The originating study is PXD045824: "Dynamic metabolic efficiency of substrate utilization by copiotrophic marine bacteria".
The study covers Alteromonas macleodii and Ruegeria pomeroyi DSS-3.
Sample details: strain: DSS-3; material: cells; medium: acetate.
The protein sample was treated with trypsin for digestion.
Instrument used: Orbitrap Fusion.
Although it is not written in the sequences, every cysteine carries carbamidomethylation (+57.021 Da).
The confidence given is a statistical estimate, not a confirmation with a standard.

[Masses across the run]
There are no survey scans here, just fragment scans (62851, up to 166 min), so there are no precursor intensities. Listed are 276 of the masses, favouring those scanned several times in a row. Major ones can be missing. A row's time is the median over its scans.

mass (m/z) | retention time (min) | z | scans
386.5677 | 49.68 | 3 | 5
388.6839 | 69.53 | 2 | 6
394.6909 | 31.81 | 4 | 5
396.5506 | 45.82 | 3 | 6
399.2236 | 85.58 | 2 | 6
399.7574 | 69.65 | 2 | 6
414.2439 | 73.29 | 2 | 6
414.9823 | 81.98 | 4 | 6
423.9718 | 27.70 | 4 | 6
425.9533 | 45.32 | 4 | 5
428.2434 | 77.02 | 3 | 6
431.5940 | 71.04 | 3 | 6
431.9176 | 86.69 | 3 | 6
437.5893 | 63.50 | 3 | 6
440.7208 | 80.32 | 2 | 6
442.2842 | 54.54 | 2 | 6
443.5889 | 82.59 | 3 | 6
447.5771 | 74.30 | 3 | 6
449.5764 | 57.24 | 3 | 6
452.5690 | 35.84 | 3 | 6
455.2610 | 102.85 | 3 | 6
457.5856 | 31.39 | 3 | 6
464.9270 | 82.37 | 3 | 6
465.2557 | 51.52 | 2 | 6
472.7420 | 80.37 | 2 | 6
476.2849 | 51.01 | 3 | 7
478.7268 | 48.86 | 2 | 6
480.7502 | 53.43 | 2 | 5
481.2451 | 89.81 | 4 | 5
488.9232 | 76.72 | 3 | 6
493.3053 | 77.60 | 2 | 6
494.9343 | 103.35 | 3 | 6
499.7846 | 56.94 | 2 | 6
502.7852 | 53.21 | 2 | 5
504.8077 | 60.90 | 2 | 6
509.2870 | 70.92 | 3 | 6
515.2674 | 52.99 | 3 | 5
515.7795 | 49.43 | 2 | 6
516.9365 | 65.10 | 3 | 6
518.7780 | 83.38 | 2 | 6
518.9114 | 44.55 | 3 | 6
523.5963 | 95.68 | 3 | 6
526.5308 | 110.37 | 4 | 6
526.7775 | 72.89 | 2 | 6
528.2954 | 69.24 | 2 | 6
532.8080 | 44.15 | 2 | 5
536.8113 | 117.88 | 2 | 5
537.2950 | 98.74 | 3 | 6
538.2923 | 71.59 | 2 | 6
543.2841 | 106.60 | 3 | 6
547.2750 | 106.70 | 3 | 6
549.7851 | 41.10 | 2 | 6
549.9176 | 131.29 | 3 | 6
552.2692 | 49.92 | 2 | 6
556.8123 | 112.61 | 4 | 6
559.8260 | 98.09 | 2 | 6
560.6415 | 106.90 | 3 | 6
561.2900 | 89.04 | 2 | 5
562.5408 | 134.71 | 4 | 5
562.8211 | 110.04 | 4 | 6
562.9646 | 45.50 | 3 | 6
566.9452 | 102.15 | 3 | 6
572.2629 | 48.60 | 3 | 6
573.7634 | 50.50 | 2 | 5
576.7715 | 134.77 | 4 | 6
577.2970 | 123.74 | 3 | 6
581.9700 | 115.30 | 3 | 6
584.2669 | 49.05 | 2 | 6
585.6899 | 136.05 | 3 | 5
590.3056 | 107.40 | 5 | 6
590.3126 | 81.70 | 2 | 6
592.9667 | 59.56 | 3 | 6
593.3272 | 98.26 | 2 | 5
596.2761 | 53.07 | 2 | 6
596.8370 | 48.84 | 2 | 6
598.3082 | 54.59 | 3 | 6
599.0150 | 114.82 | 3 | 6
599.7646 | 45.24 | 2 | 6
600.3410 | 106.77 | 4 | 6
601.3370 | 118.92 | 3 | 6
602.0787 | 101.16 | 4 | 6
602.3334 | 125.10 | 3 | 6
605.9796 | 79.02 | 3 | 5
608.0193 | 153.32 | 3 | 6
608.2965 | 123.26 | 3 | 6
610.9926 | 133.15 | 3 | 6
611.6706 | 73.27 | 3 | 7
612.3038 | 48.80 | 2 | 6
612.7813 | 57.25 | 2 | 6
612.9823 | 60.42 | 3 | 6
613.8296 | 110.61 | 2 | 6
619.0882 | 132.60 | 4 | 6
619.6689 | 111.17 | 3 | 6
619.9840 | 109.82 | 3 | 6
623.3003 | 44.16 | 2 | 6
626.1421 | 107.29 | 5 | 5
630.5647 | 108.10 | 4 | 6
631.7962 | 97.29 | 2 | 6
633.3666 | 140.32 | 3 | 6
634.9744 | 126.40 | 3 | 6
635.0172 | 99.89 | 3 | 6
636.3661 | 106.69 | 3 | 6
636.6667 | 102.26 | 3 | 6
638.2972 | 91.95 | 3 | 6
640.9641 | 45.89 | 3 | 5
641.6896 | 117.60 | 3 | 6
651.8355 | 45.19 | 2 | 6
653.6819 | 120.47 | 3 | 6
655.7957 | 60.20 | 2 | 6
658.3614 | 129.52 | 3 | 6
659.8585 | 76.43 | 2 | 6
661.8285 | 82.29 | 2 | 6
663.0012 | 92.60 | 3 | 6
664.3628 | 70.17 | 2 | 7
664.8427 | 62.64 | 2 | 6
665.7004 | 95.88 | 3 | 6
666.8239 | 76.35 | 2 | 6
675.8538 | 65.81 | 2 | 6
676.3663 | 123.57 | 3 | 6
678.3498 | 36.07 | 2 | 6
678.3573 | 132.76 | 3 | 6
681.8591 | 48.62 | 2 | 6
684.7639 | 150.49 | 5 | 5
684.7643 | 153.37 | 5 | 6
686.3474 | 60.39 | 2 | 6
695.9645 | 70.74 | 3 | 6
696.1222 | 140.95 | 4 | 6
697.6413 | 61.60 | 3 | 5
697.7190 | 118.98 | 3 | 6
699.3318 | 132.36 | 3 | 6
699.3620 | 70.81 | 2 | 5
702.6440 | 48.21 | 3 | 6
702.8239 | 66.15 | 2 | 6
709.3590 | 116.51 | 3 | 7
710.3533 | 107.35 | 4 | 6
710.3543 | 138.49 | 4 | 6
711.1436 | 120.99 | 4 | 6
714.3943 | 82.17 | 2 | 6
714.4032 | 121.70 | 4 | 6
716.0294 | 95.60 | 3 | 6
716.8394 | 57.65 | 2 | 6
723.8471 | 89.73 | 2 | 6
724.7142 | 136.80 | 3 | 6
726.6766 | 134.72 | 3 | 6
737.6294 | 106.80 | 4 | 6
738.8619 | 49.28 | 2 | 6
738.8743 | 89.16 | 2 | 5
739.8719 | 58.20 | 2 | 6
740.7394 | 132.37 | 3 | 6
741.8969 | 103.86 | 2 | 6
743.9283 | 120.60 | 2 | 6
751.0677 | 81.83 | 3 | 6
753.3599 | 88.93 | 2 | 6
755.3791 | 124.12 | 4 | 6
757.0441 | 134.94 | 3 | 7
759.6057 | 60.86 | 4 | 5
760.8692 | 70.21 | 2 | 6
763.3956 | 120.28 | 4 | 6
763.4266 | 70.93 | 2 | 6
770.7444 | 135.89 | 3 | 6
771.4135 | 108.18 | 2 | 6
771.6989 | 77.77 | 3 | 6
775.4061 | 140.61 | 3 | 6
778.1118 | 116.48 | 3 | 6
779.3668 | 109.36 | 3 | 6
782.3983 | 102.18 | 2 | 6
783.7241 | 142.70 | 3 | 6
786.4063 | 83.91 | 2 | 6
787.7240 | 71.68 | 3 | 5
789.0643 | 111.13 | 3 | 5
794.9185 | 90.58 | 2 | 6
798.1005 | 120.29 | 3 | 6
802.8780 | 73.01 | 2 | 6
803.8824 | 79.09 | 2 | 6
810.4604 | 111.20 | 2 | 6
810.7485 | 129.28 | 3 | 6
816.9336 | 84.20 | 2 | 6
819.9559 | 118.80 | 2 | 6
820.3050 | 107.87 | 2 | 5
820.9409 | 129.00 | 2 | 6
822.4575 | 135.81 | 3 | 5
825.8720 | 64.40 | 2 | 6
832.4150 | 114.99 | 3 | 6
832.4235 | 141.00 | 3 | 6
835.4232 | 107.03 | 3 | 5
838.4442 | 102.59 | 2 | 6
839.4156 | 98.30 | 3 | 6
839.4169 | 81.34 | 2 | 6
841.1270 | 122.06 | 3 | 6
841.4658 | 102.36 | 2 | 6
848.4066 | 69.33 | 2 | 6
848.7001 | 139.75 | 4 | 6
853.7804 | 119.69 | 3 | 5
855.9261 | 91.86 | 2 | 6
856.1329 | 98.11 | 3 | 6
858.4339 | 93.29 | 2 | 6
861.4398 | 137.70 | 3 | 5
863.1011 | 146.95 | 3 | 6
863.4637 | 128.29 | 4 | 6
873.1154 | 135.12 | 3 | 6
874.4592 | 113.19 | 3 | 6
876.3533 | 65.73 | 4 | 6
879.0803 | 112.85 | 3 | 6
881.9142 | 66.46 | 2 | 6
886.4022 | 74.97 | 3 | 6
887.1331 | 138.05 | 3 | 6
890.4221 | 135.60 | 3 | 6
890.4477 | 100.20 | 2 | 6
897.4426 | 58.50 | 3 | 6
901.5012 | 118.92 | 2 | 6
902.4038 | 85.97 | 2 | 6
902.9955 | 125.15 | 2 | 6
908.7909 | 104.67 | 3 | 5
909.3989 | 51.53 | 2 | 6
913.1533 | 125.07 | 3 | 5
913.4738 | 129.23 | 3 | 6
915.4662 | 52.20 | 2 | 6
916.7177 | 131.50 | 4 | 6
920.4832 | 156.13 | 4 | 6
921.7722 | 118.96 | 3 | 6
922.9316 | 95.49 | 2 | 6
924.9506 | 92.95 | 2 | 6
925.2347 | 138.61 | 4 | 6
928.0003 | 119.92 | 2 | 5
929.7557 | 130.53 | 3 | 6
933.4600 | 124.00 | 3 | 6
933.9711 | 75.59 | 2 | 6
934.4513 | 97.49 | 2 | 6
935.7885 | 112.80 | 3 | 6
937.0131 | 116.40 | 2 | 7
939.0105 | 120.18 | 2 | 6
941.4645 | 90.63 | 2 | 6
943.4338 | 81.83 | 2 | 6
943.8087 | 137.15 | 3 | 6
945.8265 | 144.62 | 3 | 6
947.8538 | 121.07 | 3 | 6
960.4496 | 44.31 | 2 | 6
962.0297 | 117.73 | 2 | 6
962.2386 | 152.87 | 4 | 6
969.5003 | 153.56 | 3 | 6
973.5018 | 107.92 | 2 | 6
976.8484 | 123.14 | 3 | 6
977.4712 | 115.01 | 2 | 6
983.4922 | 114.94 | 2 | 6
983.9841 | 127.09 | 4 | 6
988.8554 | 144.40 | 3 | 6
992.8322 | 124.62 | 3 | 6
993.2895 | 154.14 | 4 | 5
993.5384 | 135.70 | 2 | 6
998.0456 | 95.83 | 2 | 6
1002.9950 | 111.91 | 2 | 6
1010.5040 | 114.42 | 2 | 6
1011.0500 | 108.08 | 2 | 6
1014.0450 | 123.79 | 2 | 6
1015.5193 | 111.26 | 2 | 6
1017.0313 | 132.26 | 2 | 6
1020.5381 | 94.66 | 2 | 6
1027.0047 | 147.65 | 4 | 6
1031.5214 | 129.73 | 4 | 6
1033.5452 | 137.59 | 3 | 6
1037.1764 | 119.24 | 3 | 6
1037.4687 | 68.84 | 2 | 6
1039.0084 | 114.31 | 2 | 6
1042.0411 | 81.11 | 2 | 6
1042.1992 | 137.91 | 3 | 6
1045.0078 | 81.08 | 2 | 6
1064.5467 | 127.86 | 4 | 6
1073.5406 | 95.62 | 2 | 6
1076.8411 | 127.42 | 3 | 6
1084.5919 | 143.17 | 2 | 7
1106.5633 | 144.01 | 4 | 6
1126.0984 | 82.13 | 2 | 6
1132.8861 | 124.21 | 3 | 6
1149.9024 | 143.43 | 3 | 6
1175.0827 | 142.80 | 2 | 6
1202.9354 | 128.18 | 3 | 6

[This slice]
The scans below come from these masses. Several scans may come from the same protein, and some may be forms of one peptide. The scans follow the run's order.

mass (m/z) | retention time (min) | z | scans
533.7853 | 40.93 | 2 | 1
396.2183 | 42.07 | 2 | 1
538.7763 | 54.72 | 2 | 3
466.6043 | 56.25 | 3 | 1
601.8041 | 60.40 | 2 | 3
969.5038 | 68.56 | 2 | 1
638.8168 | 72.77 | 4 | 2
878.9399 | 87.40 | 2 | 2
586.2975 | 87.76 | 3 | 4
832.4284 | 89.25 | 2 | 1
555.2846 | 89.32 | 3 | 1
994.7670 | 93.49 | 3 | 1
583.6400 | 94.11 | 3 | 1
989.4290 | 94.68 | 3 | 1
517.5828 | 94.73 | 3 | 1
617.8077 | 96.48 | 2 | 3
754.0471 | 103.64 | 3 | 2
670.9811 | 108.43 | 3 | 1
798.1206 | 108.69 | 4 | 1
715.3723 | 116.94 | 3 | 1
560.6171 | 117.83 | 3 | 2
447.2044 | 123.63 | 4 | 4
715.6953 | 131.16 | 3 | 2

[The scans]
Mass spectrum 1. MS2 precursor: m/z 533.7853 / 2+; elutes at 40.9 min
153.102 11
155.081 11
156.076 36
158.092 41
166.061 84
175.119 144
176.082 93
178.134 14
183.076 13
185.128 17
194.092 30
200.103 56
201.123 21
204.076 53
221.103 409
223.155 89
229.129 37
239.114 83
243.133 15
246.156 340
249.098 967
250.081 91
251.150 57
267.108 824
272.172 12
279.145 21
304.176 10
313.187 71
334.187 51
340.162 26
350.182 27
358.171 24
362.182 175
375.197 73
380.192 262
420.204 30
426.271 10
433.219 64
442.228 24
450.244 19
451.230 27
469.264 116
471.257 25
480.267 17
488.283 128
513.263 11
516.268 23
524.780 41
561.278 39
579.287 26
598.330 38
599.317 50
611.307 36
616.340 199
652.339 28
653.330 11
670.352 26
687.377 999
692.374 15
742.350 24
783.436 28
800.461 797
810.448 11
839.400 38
Peaks accounted for:
y1 +R	175.119
y2 +A	246.156
y3 +E	375.197
y4 +I	488.283
y5 +Q	616.340
y6 +A	687.377
y7 +I	800.461
y8++ +H	469.264
b2 +EH	267.108
b3 +I	380.192
b4 +A	451.230
b5 +Q	579.287
b6 +I	692.374
y1-NH3	158.092
y2-NH3	229.129
y3-NH3	358.171
y4-NH3	471.257
y5-H2O	598.330
y5-NH3	599.317
y6-NH3	670.352
y7-NH3	783.436
b2-H2O	249.098
b3-H2O	362.182
b4-H2O	433.219
b5-H2O	561.278
a2	239.114
prec-H2O++	524.780
int. IA	185.128
int. AQ	200.103
int. HI-CO	223.155
int. IE	243.133
int. HI	251.150
int. IAQ	313.187
int. IAQI	426.271
int. AQIE	442.228
int. HIAQ	450.244
What it could be:
* EHIAQIEAR [secure, 99%]
From: Ribonuclease E (rne, Q5LS75)

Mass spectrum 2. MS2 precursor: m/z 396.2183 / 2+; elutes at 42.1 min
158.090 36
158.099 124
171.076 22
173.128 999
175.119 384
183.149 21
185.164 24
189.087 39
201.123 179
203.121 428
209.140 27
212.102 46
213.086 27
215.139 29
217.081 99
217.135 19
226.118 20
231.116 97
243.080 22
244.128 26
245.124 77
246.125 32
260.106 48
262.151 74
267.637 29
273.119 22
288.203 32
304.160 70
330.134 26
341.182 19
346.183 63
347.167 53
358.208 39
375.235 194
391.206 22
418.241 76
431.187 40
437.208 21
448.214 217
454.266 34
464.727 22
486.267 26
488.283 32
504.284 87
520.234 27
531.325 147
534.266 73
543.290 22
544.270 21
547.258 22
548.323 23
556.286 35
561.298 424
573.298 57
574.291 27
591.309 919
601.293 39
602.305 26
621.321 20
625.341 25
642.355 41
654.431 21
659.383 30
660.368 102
Peaks accounted for:
y1 +R	175.119
y2 +S	262.151
y3 +I	375.235
y5 +SE	591.309
b2 +SL	201.123
y1-NH3	158.090
y2-NH3	245.124
y3-NH3	358.208
y4-H2O	486.267
y4-NH3++	244.128
y5-H2O	573.298
a2	173.128
int. SE-CO	189.087
int. SE	217.081
What it could be:
* SLSEISR [uncertain, 60%]
* SISELSR [outside chance, 30%]
Leucine and isoleucine cannot be told apart here.
From: DNA-3-methyladenine glycosylase I (SPO1129, Q5LUC5)
Further peaks fit a co-eluting peptide: MVITGDR (2+, m/z 396.21): b2 231.116, y3 347.167, y4 448.214, y5 561.298, y6 660.368

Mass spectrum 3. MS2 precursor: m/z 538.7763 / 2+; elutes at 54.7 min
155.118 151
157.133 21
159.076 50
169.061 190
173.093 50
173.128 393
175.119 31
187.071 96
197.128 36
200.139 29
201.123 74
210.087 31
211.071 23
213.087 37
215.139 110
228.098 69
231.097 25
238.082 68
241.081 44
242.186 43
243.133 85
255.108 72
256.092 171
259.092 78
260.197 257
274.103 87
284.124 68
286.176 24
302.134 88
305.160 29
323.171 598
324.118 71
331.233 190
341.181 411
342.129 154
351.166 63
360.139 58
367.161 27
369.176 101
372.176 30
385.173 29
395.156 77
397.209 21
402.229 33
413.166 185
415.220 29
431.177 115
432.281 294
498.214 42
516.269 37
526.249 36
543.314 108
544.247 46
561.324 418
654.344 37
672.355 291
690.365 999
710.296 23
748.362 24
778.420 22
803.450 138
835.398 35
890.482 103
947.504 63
Peaks accounted for:
y2 +LK	260.197
y3 +A	331.233
y4 +T	432.281
y5 +E	561.324
y6 +E	690.365
y7 +I	803.450
y7++	402.229
y8 +S	890.482
y9 +G	947.504
b2 +EG	187.071
b3 +S	274.103
y2-H2O	242.186
y5-H2O	543.314
y6-H2O	672.355
b2-H2O	169.061
b3-H2O	256.092
b4-H2O	369.176
b5-H2O	498.214
a2	159.076
int. TA	173.093
int. SI-CO	173.128
int. SI	201.123
int. ET-H2O	213.087
int. IE-CO	215.139
int. ET	231.097
int. EE-H2O	241.081
int. IE	243.133
int. EE	259.092
int. ETA-H2O	284.124
int. TAL	286.176
int. ETA	302.134
int. EET-H2O	342.129
int. EET	360.139
int. IEE	372.176
int. ETAL	415.220
int. EETA	431.177
What it could be:
* EGSIEETALK [secure, 99%]
From: Ribonuclease E (rne, Q5LS75)

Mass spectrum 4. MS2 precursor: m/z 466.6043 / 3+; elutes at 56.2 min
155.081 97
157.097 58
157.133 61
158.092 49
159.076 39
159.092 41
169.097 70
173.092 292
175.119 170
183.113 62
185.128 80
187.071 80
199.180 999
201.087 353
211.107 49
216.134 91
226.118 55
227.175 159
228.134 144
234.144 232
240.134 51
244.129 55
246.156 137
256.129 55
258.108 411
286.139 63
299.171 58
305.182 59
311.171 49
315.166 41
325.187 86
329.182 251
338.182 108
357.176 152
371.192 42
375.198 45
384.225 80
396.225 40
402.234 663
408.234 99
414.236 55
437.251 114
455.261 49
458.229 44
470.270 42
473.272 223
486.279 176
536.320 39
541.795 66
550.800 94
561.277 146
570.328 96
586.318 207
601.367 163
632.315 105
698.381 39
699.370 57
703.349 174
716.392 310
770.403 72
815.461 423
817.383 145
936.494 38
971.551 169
Peaks accounted for:
y2 +SK	234.144
y3 +A	305.182
y4 +P	402.234
y5 +A	473.272
y6 +K	601.367
y7 +D	716.392
y8 +V	815.461
y8++	408.234
y10 +GV	971.551
y10++	486.279
y11++ +E	550.800
y12++ +A	586.318
b2 +LI	227.175
y2-H2O	216.134
y4-H2O	384.225
y5-H2O	455.261
y5-H2O++	228.134
y7-H2O	698.381
y7-NH3	699.370
y11-H2O++	541.795
a2	199.180
int. GV	157.097
int. IA-CO	157.133
int. AS	159.076
int. AP	169.097
int. AE-CO	173.092
int. IA	185.128
int. EG	187.071
int. AE	201.087
int. APA	240.134
int. DK	244.129
int. PAS	256.129
int. AEG	258.108
int. EGV	286.139
int. DKA	315.166
int. AEGV	357.176
int. IAEG	371.192
int. VDKA	414.236
What it could be:
* LIAEGVVDKAPASK [secure, 99%]
From: DNA-3-methyladenine glycosylase I (SPO1129, Q5LUC5)

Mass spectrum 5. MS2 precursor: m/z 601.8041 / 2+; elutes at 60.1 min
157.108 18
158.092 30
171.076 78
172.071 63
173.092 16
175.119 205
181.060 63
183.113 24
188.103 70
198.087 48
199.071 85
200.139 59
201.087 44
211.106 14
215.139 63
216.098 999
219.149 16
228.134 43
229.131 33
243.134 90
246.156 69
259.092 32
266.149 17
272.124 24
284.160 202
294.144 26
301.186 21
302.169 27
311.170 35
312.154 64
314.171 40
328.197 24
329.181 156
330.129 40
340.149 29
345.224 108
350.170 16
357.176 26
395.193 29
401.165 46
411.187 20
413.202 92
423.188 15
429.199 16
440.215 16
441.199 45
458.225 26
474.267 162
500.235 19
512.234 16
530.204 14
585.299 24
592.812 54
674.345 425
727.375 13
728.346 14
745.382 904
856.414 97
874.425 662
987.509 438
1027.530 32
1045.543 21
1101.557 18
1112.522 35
Peaks accounted for:
y1 +R	175.119
y2 +A	246.156
y3 +V	345.224
y4 +E	474.267
y6 +AE	674.345
y7 +A	745.382
y8 +E	874.425
y9 +L	987.509
y10 +N	1101.557
b2 +TN	216.098
b3 +L	329.181
b4 +E	458.225
y1-H2O	157.108
y1-NH3	158.092
y2-NH3	229.131
y3-NH3	328.197
y5-H2O	585.299
y7-H2O	727.375
y8-H2O	856.414
y8-NH3++	429.199
b2-H2O	198.087
b2-NH3	199.071
b3-H2O	311.170
b3-NH3	312.154
b4-H2O	440.215
b4-NH3	441.199
b5-NH3	512.234
a2	188.103
a3	301.186
int. EA-CO	173.092
int. NL-CO	200.139
int. EA	201.087
int. LE-CO	215.139
int. NL	228.134
int. LE	243.134
int. EE	259.092
int. EAA	272.124
int. LEA	314.171
int. AEE	330.129
int. NLE	357.176
int. EAAE	401.165
What it could be:
* TNLEAAEEVAR [secure, 99%]
From: Ribonuclease E (rne, Q5LS75)

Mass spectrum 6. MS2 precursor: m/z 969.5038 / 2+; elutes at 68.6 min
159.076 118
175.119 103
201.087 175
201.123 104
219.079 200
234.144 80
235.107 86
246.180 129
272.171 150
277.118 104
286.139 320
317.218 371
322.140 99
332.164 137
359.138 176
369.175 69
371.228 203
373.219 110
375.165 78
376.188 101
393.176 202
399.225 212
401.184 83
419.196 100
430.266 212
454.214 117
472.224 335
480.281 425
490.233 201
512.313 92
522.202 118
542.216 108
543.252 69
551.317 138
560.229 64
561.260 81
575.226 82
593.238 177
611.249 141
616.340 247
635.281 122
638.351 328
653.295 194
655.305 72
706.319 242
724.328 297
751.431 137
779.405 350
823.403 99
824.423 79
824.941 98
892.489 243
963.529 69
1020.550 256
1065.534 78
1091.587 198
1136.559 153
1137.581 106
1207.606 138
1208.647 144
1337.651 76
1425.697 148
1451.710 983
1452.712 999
Peaks accounted for: none
What it could be: no reliable match

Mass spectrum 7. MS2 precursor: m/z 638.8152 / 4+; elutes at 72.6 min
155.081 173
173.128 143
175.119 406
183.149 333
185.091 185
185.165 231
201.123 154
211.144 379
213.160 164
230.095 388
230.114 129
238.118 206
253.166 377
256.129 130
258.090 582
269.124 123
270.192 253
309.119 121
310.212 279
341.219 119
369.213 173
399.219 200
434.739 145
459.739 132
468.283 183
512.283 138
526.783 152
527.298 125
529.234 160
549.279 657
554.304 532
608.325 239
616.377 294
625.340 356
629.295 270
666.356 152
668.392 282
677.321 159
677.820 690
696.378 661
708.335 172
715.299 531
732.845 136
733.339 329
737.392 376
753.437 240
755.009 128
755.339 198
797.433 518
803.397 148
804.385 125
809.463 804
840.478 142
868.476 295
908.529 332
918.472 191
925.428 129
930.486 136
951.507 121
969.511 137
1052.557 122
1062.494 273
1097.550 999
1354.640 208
Peaks accounted for:
y1 +R	175.119
y6	616.377
y7 +H	753.437
y10 +PSC	1097.550
y10++	549.279
y11++ +C	629.295
y12 +P	1354.640
y12++	677.820
b2 +LR	270.192
b6	668.392
b7 +E	797.433
b7++	399.219
b8 +A	868.476
b8++	434.739
b9 +T	969.511
y13-H2O++	732.845
y13-NH3++	733.339
b2-NH3	253.166
b9-H2O	951.507
b10-H2O	1052.557
b10-H2O++	526.783
a8	840.478
What it could be:
* LRPGMIEATTQPCPSCHGTGLIR [secure, 99%]
From: Ribonuclease E (rne, Q5LS75)

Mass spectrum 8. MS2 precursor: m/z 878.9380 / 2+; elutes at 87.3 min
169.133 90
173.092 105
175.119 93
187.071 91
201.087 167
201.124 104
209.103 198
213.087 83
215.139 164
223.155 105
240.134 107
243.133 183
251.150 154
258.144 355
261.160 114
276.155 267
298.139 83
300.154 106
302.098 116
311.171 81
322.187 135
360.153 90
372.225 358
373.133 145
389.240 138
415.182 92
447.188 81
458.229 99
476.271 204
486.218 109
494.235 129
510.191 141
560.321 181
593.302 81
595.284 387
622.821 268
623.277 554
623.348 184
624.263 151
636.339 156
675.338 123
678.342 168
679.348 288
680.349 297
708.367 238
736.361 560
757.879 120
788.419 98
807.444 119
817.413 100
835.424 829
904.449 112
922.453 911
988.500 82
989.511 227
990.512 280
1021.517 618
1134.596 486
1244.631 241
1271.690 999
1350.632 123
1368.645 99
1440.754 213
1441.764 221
Peaks accounted for:
y2 +EK	276.155
y3 +L	389.240
y4 +S	476.271
y9	1021.517
y10 +L	1134.596
y11++ +H	636.339
y14++ +GDA	757.879
b2 +IE	243.133
b3 +G	300.154
b4 +D	415.182
b5 +A	486.218
b6 +H	623.277
b7 +L	736.361
b8 +V	835.424
b9 +S	922.453
b13	1368.645
y2-H2O	258.144
b8-H2O	817.413
b9-H2O	904.449
b13-H2O	1350.632
a2	215.139
a6	595.284
a7	708.367
int. EG	187.071
int. SL	201.124
int. AH	209.103
int. PD	213.087
int. HL-CO	223.155
int. HL	251.150
int. EGD	302.098
int. AHL	322.187
int. PDF	360.153
int. EGDA	373.133
int. SPDF	447.188
What it could be:
* IEGDAHLVSPDFSLEK [secure, 99%]
From: Ribonuclease E (rne, Q5LS75)

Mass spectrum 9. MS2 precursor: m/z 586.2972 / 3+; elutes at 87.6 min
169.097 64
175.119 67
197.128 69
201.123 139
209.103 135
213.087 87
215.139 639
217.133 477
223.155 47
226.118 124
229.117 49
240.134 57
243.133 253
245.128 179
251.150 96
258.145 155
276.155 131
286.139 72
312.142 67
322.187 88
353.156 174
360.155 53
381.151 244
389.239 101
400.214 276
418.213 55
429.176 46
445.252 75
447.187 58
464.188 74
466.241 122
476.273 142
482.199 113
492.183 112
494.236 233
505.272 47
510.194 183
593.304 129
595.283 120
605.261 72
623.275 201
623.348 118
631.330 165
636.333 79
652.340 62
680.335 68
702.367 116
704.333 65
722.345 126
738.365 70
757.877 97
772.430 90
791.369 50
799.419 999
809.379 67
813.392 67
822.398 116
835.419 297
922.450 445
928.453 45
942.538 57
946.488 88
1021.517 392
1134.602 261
Same neutral mass as scan 8, in a different charge state and at about the same time. Shared peaks include scan 8's b6, y2, y3, y4, y9, y10, y11++ and y14++.
Peaks accounted for:
y2 +EK	276.155
y3 +L	389.239
y4 +S	476.273
y6 +DF	738.365
y9 +VSP	1021.517
y10 +L	1134.602
y11++ +H	636.333
y14++ +GDA	757.877
y15++ +E	822.398
b2 +IE	243.133
b6	623.275
b6++	312.142
y2-H2O	258.145
y15-H2O++	813.392
b6-H2O	605.261
a2	215.139
a6	595.283
int. AHL	322.187
int. PDF	360.155
int. GDAH	381.151
int. SPDF	447.187
What it could be:
* IEGDAHLVSPDFSLEK [secure, 99%]
From: Ribonuclease E (rne, Q5LS75)

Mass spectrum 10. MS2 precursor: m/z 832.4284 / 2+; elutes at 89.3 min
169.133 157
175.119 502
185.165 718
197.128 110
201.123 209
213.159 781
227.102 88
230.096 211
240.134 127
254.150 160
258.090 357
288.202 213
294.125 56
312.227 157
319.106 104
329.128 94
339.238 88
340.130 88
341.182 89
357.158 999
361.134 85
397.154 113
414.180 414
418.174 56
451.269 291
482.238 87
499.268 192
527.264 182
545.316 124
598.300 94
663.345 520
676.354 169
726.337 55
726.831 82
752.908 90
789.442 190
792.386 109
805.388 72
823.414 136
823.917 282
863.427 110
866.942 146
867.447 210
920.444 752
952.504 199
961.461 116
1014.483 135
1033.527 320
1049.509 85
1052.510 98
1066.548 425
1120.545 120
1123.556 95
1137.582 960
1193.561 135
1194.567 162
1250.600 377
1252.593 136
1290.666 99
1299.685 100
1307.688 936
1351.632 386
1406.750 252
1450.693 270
Peaks accounted for:
y1 +R	175.119
y4 +NQK	545.316
y5 +M	676.354
y6 +L	789.442
y7 +Y	952.504
y8 +N	1066.548
y9 +A	1137.582
y11 +GI	1307.688
y12 +V	1406.750
b2 +CP	258.090
b3 +V	357.158
b4 +G	414.180
b5 +I	527.264
b6 +A	598.300
y8-NH3	1049.509
y9-NH3	1120.545
y11-NH3	1290.666
a2	230.096
a5	499.268
prec-H2O++	823.414
prec-NH3++	823.917
int. PV-CO	169.133
int. PV	197.128
int. PVG	254.150
What it could be:
* CPVGIANYLMNQKR [probable, 90%]
From: Ribonuclease E (rne, Q5LS75)
Further peaks fit a co-eluting peptide: VIVTGCLGAEPDYIR (2+, m/z 831.93): b2 213.159, y2 288.202, b3 312.227, y3 451.269, y5 663.345, y6 792.386, y7 863.427, y8 920.444, y9 1033.527, y10 1193.561, y12 1351.632, y13 1450.693

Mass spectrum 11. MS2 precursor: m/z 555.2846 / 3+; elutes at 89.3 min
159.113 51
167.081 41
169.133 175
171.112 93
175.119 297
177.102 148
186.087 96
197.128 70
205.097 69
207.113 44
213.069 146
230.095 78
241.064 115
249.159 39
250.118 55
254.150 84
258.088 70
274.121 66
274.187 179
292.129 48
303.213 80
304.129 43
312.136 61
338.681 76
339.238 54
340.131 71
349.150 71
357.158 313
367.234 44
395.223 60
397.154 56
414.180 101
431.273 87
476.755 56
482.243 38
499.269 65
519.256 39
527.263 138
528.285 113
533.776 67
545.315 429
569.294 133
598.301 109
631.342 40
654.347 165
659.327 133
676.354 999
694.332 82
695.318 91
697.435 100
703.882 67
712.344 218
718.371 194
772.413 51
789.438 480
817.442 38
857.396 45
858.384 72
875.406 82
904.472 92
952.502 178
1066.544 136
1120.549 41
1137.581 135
The same neutral mass as scan 10, in a different charge state and at about the same time. The peaks in common include scan 10's b6, y1, y4, y5, y6, y7, y8 and y9.
Peaks accounted for:
y1 +R	175.119
y2 +K	303.213
y3 +Q	431.273
y4 +N	545.315
y5 +M	676.354
y5++	338.681
y6 +L	789.438
y6++	395.223
y7 +Y	952.502
y7++	476.755
y8 +N	1066.544
y8++	533.776
y9 +A	1137.581
y9++	569.294
y11++ +GI	654.347
y12++ +V	703.882
b2 +CP	258.088
b3 +V	357.158
b4 +G	414.180
b5 +I	527.263
b6 +A	598.301
b7 +N	712.344
b8 +Y	875.406
y4-NH3	528.285
y5-NH3	659.327
y6-NH3	772.413
y9-NH3	1120.549
b7-H2O	694.332
b7-NH3	695.318
b8-H2O	857.396
b8-NH3	858.384
a2	230.095
a5	499.269
int. PV-CO	169.133
int. GI	171.112
int. AN	186.087
int. PV	197.128
int. PVG	254.150
int. ANY	349.150
int. PVGI	367.234
What it could be:
* CPVGIANYLMNQKR [secure, 99%]
From: Ribonuclease E (rne, Q5LS75)
Further peaks fit a co-eluting peptide: GFSVSELDVR (2+, m/z 554.78): b2 205.097, y2 274.187, b3 292.129, y5 631.342, y6 718.371, y7 817.442, y8 904.472

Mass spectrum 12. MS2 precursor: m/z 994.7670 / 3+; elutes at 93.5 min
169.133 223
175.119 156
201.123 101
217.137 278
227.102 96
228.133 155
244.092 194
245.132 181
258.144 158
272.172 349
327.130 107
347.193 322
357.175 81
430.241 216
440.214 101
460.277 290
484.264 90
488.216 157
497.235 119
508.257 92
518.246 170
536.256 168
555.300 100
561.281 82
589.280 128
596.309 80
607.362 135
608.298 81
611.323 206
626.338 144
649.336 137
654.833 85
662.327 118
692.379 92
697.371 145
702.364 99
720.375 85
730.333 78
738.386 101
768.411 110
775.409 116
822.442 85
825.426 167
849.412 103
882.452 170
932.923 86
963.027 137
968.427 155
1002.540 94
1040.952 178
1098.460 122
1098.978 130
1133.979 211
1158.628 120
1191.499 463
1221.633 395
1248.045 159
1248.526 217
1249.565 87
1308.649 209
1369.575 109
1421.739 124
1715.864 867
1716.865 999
Peaks accounted for:
y1 +R	175.119
y17++	1040.952
y18++ +D	1098.460
y19++ +A	1133.979
y20++ +D	1191.499
y21++ +I	1248.045
y23++ +DQ	1369.575
b2 +LM	245.132
b4 +DQ	488.216
b11	1249.565
a2	217.137
What it could be:
* LMDQIDADEAFEEEDEAEEVRTEP[Oxidation]R [uncertain, 50%]
* LM[Oxidation]DQIDADEAFEEEDEAEEVRTEPR [uncertain, 40%]
The doubt is over which residue is modified.
From: Ribonuclease E (rne, Q5LS75)

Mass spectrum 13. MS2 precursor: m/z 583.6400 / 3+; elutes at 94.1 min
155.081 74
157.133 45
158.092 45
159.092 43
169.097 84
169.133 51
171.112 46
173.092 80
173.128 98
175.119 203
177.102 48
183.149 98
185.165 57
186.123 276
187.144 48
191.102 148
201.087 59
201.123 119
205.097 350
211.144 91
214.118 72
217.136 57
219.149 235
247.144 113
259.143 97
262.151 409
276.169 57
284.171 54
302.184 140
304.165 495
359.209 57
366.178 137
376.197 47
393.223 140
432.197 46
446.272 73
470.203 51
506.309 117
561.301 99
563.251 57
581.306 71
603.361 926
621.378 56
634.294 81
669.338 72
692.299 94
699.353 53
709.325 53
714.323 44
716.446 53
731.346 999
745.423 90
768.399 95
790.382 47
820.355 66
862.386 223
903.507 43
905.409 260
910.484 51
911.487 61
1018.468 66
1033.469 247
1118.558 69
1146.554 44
Peaks accounted for:
y1 +R	175.119
y3 +FA	393.223
y4 +L	506.309
y5 +P	603.361
y5++	302.184
y6 +L	716.446
y12++	768.399
b2 +NV	214.118
b6	790.382
b7 +D	905.409
b8 +Q	1033.469
b9 +L	1146.554
y1-NH3	158.092
y3-NH3	376.197
a2	186.123
a9	1118.558
What it could be:
* NVQRYEDQLPLFAR [secure, 99%]
From: Ribonuclease E (rne, Q5LS75)

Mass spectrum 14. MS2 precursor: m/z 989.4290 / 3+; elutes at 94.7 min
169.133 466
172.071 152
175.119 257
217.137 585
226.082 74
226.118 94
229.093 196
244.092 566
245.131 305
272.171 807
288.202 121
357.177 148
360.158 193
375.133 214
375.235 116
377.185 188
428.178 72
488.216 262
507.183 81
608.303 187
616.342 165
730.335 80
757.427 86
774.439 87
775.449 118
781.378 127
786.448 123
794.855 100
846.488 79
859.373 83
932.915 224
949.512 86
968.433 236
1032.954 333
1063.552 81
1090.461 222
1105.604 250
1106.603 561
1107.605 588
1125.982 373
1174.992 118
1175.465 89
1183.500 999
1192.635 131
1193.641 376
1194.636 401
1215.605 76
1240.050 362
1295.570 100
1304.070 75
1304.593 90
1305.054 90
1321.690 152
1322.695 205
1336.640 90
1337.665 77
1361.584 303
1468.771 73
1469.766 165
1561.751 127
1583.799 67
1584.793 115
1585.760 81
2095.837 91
Peaks accounted for:
y1 +R	175.119
y2 +P	272.171
y6	757.427
y10	1215.605
y10++	608.303
y12++ +ED	730.335
y13++ +E	794.855
y14++ +E	859.373
y15++ +F	932.915
y16++ +A	968.433
y17++ +E	1032.954
y18++ +D	1090.461
y19++ +A	1125.982
y20++ +D	1183.500
y21++ +I	1240.050
y22++ +Q	1304.070
y23++ +D	1361.584
b2 +LM	245.131
b3 +D	360.158
b4 +Q	488.216
y20-NH3++	1174.992
y22-NH3++	1295.570
a2	217.137
int. DQ	244.092
int. DQI	357.177
int. MDQ	375.133
What it could be:
* LMDQIDADEAFEEEDEAEEVRTEPR [secure, 99%]
From: Ribonuclease E (rne, Q5LS75)

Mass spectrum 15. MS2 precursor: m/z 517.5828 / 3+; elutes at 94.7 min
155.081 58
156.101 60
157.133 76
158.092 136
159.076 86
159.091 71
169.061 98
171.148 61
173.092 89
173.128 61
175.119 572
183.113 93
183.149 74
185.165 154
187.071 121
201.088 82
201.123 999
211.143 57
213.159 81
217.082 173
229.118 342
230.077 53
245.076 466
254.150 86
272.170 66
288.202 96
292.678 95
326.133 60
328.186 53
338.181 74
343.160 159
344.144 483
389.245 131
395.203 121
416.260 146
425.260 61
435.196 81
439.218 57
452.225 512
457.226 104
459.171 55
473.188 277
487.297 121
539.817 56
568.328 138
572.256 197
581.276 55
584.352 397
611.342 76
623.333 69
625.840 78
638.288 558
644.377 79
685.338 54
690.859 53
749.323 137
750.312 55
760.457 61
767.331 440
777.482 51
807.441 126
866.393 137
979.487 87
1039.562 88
Peaks accounted for:
y1 +R	175.119
y2 +Y	338.181
y3 +G	395.203
y4 +G	452.225
y6 +GE	638.288
y7 +E	767.331
y8 +V	866.393
y9 +L	979.487
b2 +DI	229.118
b3 +D	344.144
b4 +E	473.188
b5 +V	572.256
b6 +L	685.338
y1-NH3	158.092
y4-NH3	435.196
y7-H2O	749.323
y7-NH3	750.312
b3-H2O	326.133
a2	201.123
int. EG-CO	159.076
int. EG-H2O	169.061
int. VL-CO	185.165
int. EG	187.071
int. VL	213.159
int. DE-CO	217.082
int. DE	245.076
int. IDEV	457.226
What it could be:
* DIDEVLVEGEGGYR [secure, 99%]
From: Ribonuclease E (rne, Q5LS75)

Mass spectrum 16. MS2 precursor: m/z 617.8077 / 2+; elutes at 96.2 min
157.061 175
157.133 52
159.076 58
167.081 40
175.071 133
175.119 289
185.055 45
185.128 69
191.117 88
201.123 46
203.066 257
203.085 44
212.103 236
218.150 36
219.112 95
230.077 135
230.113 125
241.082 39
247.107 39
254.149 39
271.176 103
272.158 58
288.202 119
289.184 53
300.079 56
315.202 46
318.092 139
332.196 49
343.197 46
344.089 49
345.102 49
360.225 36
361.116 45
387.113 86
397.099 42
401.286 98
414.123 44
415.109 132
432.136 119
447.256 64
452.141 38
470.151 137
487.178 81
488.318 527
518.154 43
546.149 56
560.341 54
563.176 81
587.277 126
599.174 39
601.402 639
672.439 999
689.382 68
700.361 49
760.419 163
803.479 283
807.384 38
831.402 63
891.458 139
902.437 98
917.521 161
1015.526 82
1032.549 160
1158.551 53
Peaks accounted for:
y1 +R	175.119
y2 +L	288.202
y3 +I	401.286
y4 +S	488.318
y5 +L	601.402
y6 +A	672.439
y7 +M	803.479
y8 +N	917.521
y9 +D	1032.549
b2 +SD	203.066
b3 +D	318.092
b4 +N	432.136
b5 +M	563.176
y2-NH3	271.176
y9-NH3	1015.526
b2-H2O	185.055
b3-H2O	300.079
b4-H2O	414.123
b4-NH3	415.109
b5-NH3	546.149
a2	175.071
int. AL-CO	157.133
int. AL	185.128
int. LS	201.123
int. MA	203.085
int. DN	230.077
int. ALS-H2O	254.149
int. ALS	272.158
int. DDN	345.102
int. DNM	361.116
What it could be:
* SDDNMALSILR [secure, 99%]
From: Ribonuclease E (rne, Q5LS75)
Further peaks fit a co-eluting peptide: ASALMAELSAAAK (2+, m/z 617.33): b2 159.076, y2 218.150, b3 230.113, b4 343.197, y4 360.225, y5 447.256, y6 560.341, y7 689.382, y8 760.419, y9 891.458

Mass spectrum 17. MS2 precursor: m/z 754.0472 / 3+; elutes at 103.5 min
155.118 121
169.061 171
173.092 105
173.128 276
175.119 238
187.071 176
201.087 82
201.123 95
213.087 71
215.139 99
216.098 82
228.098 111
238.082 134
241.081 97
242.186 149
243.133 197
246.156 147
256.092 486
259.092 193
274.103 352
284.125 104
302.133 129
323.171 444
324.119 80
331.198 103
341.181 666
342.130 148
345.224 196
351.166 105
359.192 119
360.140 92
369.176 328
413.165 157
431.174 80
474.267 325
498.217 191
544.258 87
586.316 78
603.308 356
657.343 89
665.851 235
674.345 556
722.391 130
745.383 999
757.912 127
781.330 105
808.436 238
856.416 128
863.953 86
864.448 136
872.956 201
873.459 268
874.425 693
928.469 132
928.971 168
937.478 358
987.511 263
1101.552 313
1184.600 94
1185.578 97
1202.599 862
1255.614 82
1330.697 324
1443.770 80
Compared with scan 5, the neutral mass is about 1057.53 Da heavier. The peaks in common include scan 5's y2, y3, y4, y6, y7, y8, y9 and y10.
Peaks accounted for:
y1 +R	175.119
y2 +A	246.156
y3 +V	345.224
y4 +E	474.267
y5 +E	603.308
y6 +A	674.345
y7 +A	745.383
y8 +E	874.425
y9 +L	987.511
y10 +N	1101.552
y11 +T	1202.599
y12 +K	1330.697
y12++	665.851
y13 +L	1443.770
y13++	722.391
y14++ +A	757.912
y15++ +T	808.436
y16++ +E	872.956
y17++ +E	937.478
b2 +EG	187.071
b3 +S	274.103
y8-H2O	856.416
y11-NH3	1185.578
y12-NH3++	657.343
y16-H2O++	863.953
y16-NH3++	864.448
y17-H2O++	928.469
y17-NH3++	928.971
b2-H2O	169.061
b3-H2O	256.092
b4-H2O	369.176
b5-H2O	498.217
b12-H2O	1255.614
int. TA	173.092
int. SI-CO	173.128
int. EA	201.087
int. SI	201.123
int. IE-CO	215.139
int. TN	216.098
int. EE-H2O	241.081
int. LK	242.186
int. IE	243.133
int. EE	259.092
int. ETA-H2O	284.125
int. ETA	302.133
int. EET-H2O	342.130
int. EET	360.140
int. EETA	431.174
y16++ 13C	873.459
What it could be:
* EGSIEETALKTNLEAAEEVAR [secure, 99%]
From: Ribonuclease E (rne, Q5LS75)

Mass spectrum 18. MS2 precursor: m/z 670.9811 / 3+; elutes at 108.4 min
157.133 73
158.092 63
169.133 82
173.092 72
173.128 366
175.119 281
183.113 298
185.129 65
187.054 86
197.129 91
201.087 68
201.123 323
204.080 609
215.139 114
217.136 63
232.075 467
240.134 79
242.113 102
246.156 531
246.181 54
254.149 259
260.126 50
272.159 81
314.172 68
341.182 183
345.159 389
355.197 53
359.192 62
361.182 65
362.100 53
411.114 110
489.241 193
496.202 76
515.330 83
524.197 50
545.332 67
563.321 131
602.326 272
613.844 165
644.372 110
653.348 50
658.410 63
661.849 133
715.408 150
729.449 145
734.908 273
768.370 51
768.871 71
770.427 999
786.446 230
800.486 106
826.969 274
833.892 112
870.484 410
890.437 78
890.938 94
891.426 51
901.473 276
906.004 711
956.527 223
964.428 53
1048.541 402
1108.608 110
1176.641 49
Peaks accounted for:
y1 +R	175.119
y2 +A	246.156
y3 +D	361.182
y4 +Q	489.241
y5 +L	602.326
y6 +L	715.408
y7 +A	786.446
y8 +D	901.473
y9 +F	1048.541
y10 +K	1176.641
y11++ +E	653.348
y13++ +DD	768.370
y14++ +M	833.892
y15++ +L	890.437
b2 +CA	232.075
b3 +L	345.159
y1-NH3	158.092
a2	204.080
int. MDD	362.100
y13++ 13C	768.871
y15++ 13C	890.938
What it could be:
* CALMDDEKFDALLQDAR [secure, 99%]
From: DNA-3-methyladenine glycosylase I (SPO1129, Q5LUC5)
Further peaks fit a co-eluting peptide: VTASIAELTPLRDEIAGVR (3+, m/z 671.04): b2 201.123, b3 272.159, b4 359.192, y5 515.330, y6 644.372

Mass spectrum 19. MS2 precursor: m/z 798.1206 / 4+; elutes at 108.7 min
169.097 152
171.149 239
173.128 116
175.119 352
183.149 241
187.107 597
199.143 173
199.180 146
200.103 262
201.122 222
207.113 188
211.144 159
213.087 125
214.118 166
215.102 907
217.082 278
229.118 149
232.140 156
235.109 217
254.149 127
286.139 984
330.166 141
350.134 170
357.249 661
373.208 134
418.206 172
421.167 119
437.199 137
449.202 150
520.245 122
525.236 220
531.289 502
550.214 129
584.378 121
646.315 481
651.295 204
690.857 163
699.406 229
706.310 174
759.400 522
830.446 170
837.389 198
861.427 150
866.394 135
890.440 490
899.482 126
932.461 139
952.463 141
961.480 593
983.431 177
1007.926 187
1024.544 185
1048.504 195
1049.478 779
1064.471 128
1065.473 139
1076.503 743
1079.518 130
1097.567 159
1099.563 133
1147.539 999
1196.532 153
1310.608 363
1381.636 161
Peaks accounted for: none
What it could be: unidentified
Seems to contain ions of: DVAYADAMIDLGEGR (2+, m/z 798.37): y1 175.119, b2 215.102, y2 232.140, b3 286.139, y4 418.206, b4 449.202, y5 531.289, y6 646.315, y7 759.400, y8 890.440, y9 961.480, y10 1076.503, y11 1147.539, y12 1310.608, y13 1381.636

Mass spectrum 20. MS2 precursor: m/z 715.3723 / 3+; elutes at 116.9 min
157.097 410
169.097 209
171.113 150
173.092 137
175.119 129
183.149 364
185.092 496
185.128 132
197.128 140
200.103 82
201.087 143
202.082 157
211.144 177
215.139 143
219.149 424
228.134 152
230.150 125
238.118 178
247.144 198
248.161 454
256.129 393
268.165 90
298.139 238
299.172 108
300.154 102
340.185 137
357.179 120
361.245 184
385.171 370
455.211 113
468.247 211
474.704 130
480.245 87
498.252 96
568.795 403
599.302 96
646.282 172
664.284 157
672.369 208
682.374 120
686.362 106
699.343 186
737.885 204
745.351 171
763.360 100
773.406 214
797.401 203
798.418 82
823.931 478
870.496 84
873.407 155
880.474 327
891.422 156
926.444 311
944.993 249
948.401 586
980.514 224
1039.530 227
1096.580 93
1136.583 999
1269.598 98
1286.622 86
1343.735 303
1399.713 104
Peaks accounted for:
y2 +TK	248.161
y3 +I	361.245
y11	1343.735
y11++	672.369
y12++ +M	737.885
y13++ +A	773.406
y14++ +T	823.931
y15++ +L	880.474
y16++ +E	944.993
y17++ +A	980.514
y18+++ +P	686.362
b2 +SP	185.092
b3 +A	256.129
b4 +E	385.171
b5 +L	498.252
b6 +T	599.302
y2-H2O	230.150
b3-H2O	238.118
b5-H2O	480.245
a2	157.097
a3	228.134
a4	357.179
int. PAE	298.139
What it could be:
* SPAELTAMPEDRWLSVITK [secure, 99%]
From: DNA-3-methyladenine glycosylase I (SPO1129, Q5LUC5)

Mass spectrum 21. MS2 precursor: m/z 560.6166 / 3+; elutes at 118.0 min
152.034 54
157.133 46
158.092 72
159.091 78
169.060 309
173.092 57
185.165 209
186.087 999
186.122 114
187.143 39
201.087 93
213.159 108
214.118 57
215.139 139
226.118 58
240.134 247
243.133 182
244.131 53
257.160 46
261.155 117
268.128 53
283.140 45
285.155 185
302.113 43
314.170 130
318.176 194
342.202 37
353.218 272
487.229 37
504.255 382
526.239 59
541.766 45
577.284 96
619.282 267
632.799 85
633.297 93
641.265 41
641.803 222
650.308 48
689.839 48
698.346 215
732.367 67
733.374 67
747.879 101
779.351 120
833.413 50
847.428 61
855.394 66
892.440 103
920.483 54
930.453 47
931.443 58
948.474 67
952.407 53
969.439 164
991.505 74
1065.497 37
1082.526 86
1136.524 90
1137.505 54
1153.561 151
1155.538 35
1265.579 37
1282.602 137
Compared with scan 11, the neutral mass is about 16.00 Da heavier. Moved by the same mass, divided by the ion's charge: that scan's y8 to 1082.526, y8++ to 541.766, y9 to 1153.561, y9++ to 577.284.
Peaks accounted for:
y8	1082.526
y8++	541.766
y9 +A	1153.561
y9++	577.284
y1-NH3	158.092
y8-NH3	1065.497
What it could be:
* CPVGIANYLM[Oxidation]NQKR [uncertain, 60%]
From: Ribonuclease E (rne, Q5LS75), if the peptide is right

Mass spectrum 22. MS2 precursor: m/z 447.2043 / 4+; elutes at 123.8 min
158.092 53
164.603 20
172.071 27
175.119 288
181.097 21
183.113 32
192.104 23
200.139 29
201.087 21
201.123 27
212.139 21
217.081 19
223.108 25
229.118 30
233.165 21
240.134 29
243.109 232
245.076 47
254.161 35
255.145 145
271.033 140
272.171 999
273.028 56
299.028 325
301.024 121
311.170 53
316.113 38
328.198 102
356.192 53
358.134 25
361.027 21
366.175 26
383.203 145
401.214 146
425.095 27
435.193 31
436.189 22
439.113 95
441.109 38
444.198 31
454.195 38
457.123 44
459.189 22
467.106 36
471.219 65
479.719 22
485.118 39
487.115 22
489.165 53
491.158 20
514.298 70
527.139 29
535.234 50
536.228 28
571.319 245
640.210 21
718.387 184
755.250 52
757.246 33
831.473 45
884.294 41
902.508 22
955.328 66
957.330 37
Peaks accounted for: none
What it could be: no peptide assigned

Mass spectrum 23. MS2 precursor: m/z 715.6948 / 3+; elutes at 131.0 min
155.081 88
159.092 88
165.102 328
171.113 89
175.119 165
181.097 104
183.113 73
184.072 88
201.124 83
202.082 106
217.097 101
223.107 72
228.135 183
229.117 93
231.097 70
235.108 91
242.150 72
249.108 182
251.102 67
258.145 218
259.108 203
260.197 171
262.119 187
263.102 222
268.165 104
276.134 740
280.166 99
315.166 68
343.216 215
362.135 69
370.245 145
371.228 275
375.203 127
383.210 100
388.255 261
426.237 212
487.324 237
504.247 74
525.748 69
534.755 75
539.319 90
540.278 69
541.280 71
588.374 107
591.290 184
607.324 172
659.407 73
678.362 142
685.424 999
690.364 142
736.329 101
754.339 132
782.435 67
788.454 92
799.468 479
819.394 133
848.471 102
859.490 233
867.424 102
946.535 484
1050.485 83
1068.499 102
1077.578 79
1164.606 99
Peaks accounted for:
y2 +LK	260.197
y3 +Q	388.255
y4 +V	487.324
y5 +T	588.374
y6 +P	685.424
y6++	343.216
y7 +N	799.468
y8 +F	946.535
y9 +M	1077.578
y10 +S	1164.606
b2 +FQ	276.134
b3 +V	375.203
b4 +E	504.247
b6 +SY	754.339
b7 +L	867.424
b9 +NS	1068.499
y3-H2O	370.245
y3-NH3	371.228
y7-NH3	782.435
b2-NH3	259.108
b6-H2O	736.329
b9-H2O	1050.485
int. TV-H2O	183.113
int. NS-H2O	184.072
int. TV	201.124
int. NS	202.082
int. SY-CO	223.107
int. QV	228.135
int. VE	229.117
int. QL	242.150
int. SY	251.102
int. FN	262.119
int. LNS	315.166
int. PTVQ	426.237
int. PTVQL	539.319
What it could be:
* FQVESYLNSMFNPTVQLK [secure, 99%]
From: Ribonuclease E (rne, Q5LS75)
Further peaks fit a co-eluting peptide: TGVLIGSGIGGLGSIAETANLIK (3+, m/z 714.41): b3 258.145, y6 659.407, y7 788.454, y8 859.490

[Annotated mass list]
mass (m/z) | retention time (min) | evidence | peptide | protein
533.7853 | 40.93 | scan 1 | EHIAQIEAR | rne
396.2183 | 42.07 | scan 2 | SLSEISR (I or L uncertain) | DNA-3-methyladenine glycosylase I (Q5LUC5)
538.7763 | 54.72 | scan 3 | EGSIEETALK | rne
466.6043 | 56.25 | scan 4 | LIAEGVVDKAPASK | DNA-3-methyladenine glycosylase I (Q5LUC5)
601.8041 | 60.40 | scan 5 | TNLEAAEEVAR | rne
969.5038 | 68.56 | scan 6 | unknown | -
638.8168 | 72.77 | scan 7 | LRPGMIEATTQPCPSCHGTGLIR | rne
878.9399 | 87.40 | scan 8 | IEGDAHLVSPDFSLEK | rne
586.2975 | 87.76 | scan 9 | IEGDAHLVSPDFSLEK | rne
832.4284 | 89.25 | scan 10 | CPVGIANYLMNQKR | rne
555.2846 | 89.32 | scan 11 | CPVGIANYLMNQKR | rne
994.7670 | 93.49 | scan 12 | LMDQIDADEAFEEEDEAEEVRTEP[Oxidation]R (site uncertain) | rne
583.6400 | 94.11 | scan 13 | NVQRYEDQLPLFAR | rne
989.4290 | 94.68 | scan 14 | LMDQIDADEAFEEEDEAEEVRTEPR | rne
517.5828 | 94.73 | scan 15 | DIDEVLVEGEGGYR | rne
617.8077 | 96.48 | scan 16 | SDDNMALSILR | rne
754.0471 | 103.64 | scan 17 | EGSIEETALKTNLEAAEEVAR | rne
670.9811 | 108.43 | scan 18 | CALMDDEKFDALLQDAR | DNA-3-methyladenine glycosylase I (Q5LUC5)
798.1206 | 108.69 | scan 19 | unknown | -
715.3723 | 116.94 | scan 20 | SPAELTAMPEDRWLSVITK | DNA-3-methyladenine glycosylase I (Q5LUC5)
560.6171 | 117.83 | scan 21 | CPVGIANYLM[Oxidation]NQKR (uncertain) | rne, if the peptide is right
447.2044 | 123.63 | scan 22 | unknown | -
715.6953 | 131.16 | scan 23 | FQVESYLNSMFNPTVQLK | rne

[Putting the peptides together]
- Scans 1, 3, 5, 7, 8, 9, 10, 11, 12, 13, 14, 15, 16, 17 and 23: 12 peptides of Ribonuclease E (rne, Q5LS75). These scans cover residues 419-432, 448-479, 505-525, 585-618, 636-658, 665-680 and 702-726 of its 993 residues. Scan 21 may belong here too.
- Scans 2, 4, 18 and 20: 4 peptides of DNA-3-methyladenine glycosylase I (SPO1129, Q5LUC5). These scans cover residues 30-48, 79-95, 175-188 and 208-214 of its 220 residues.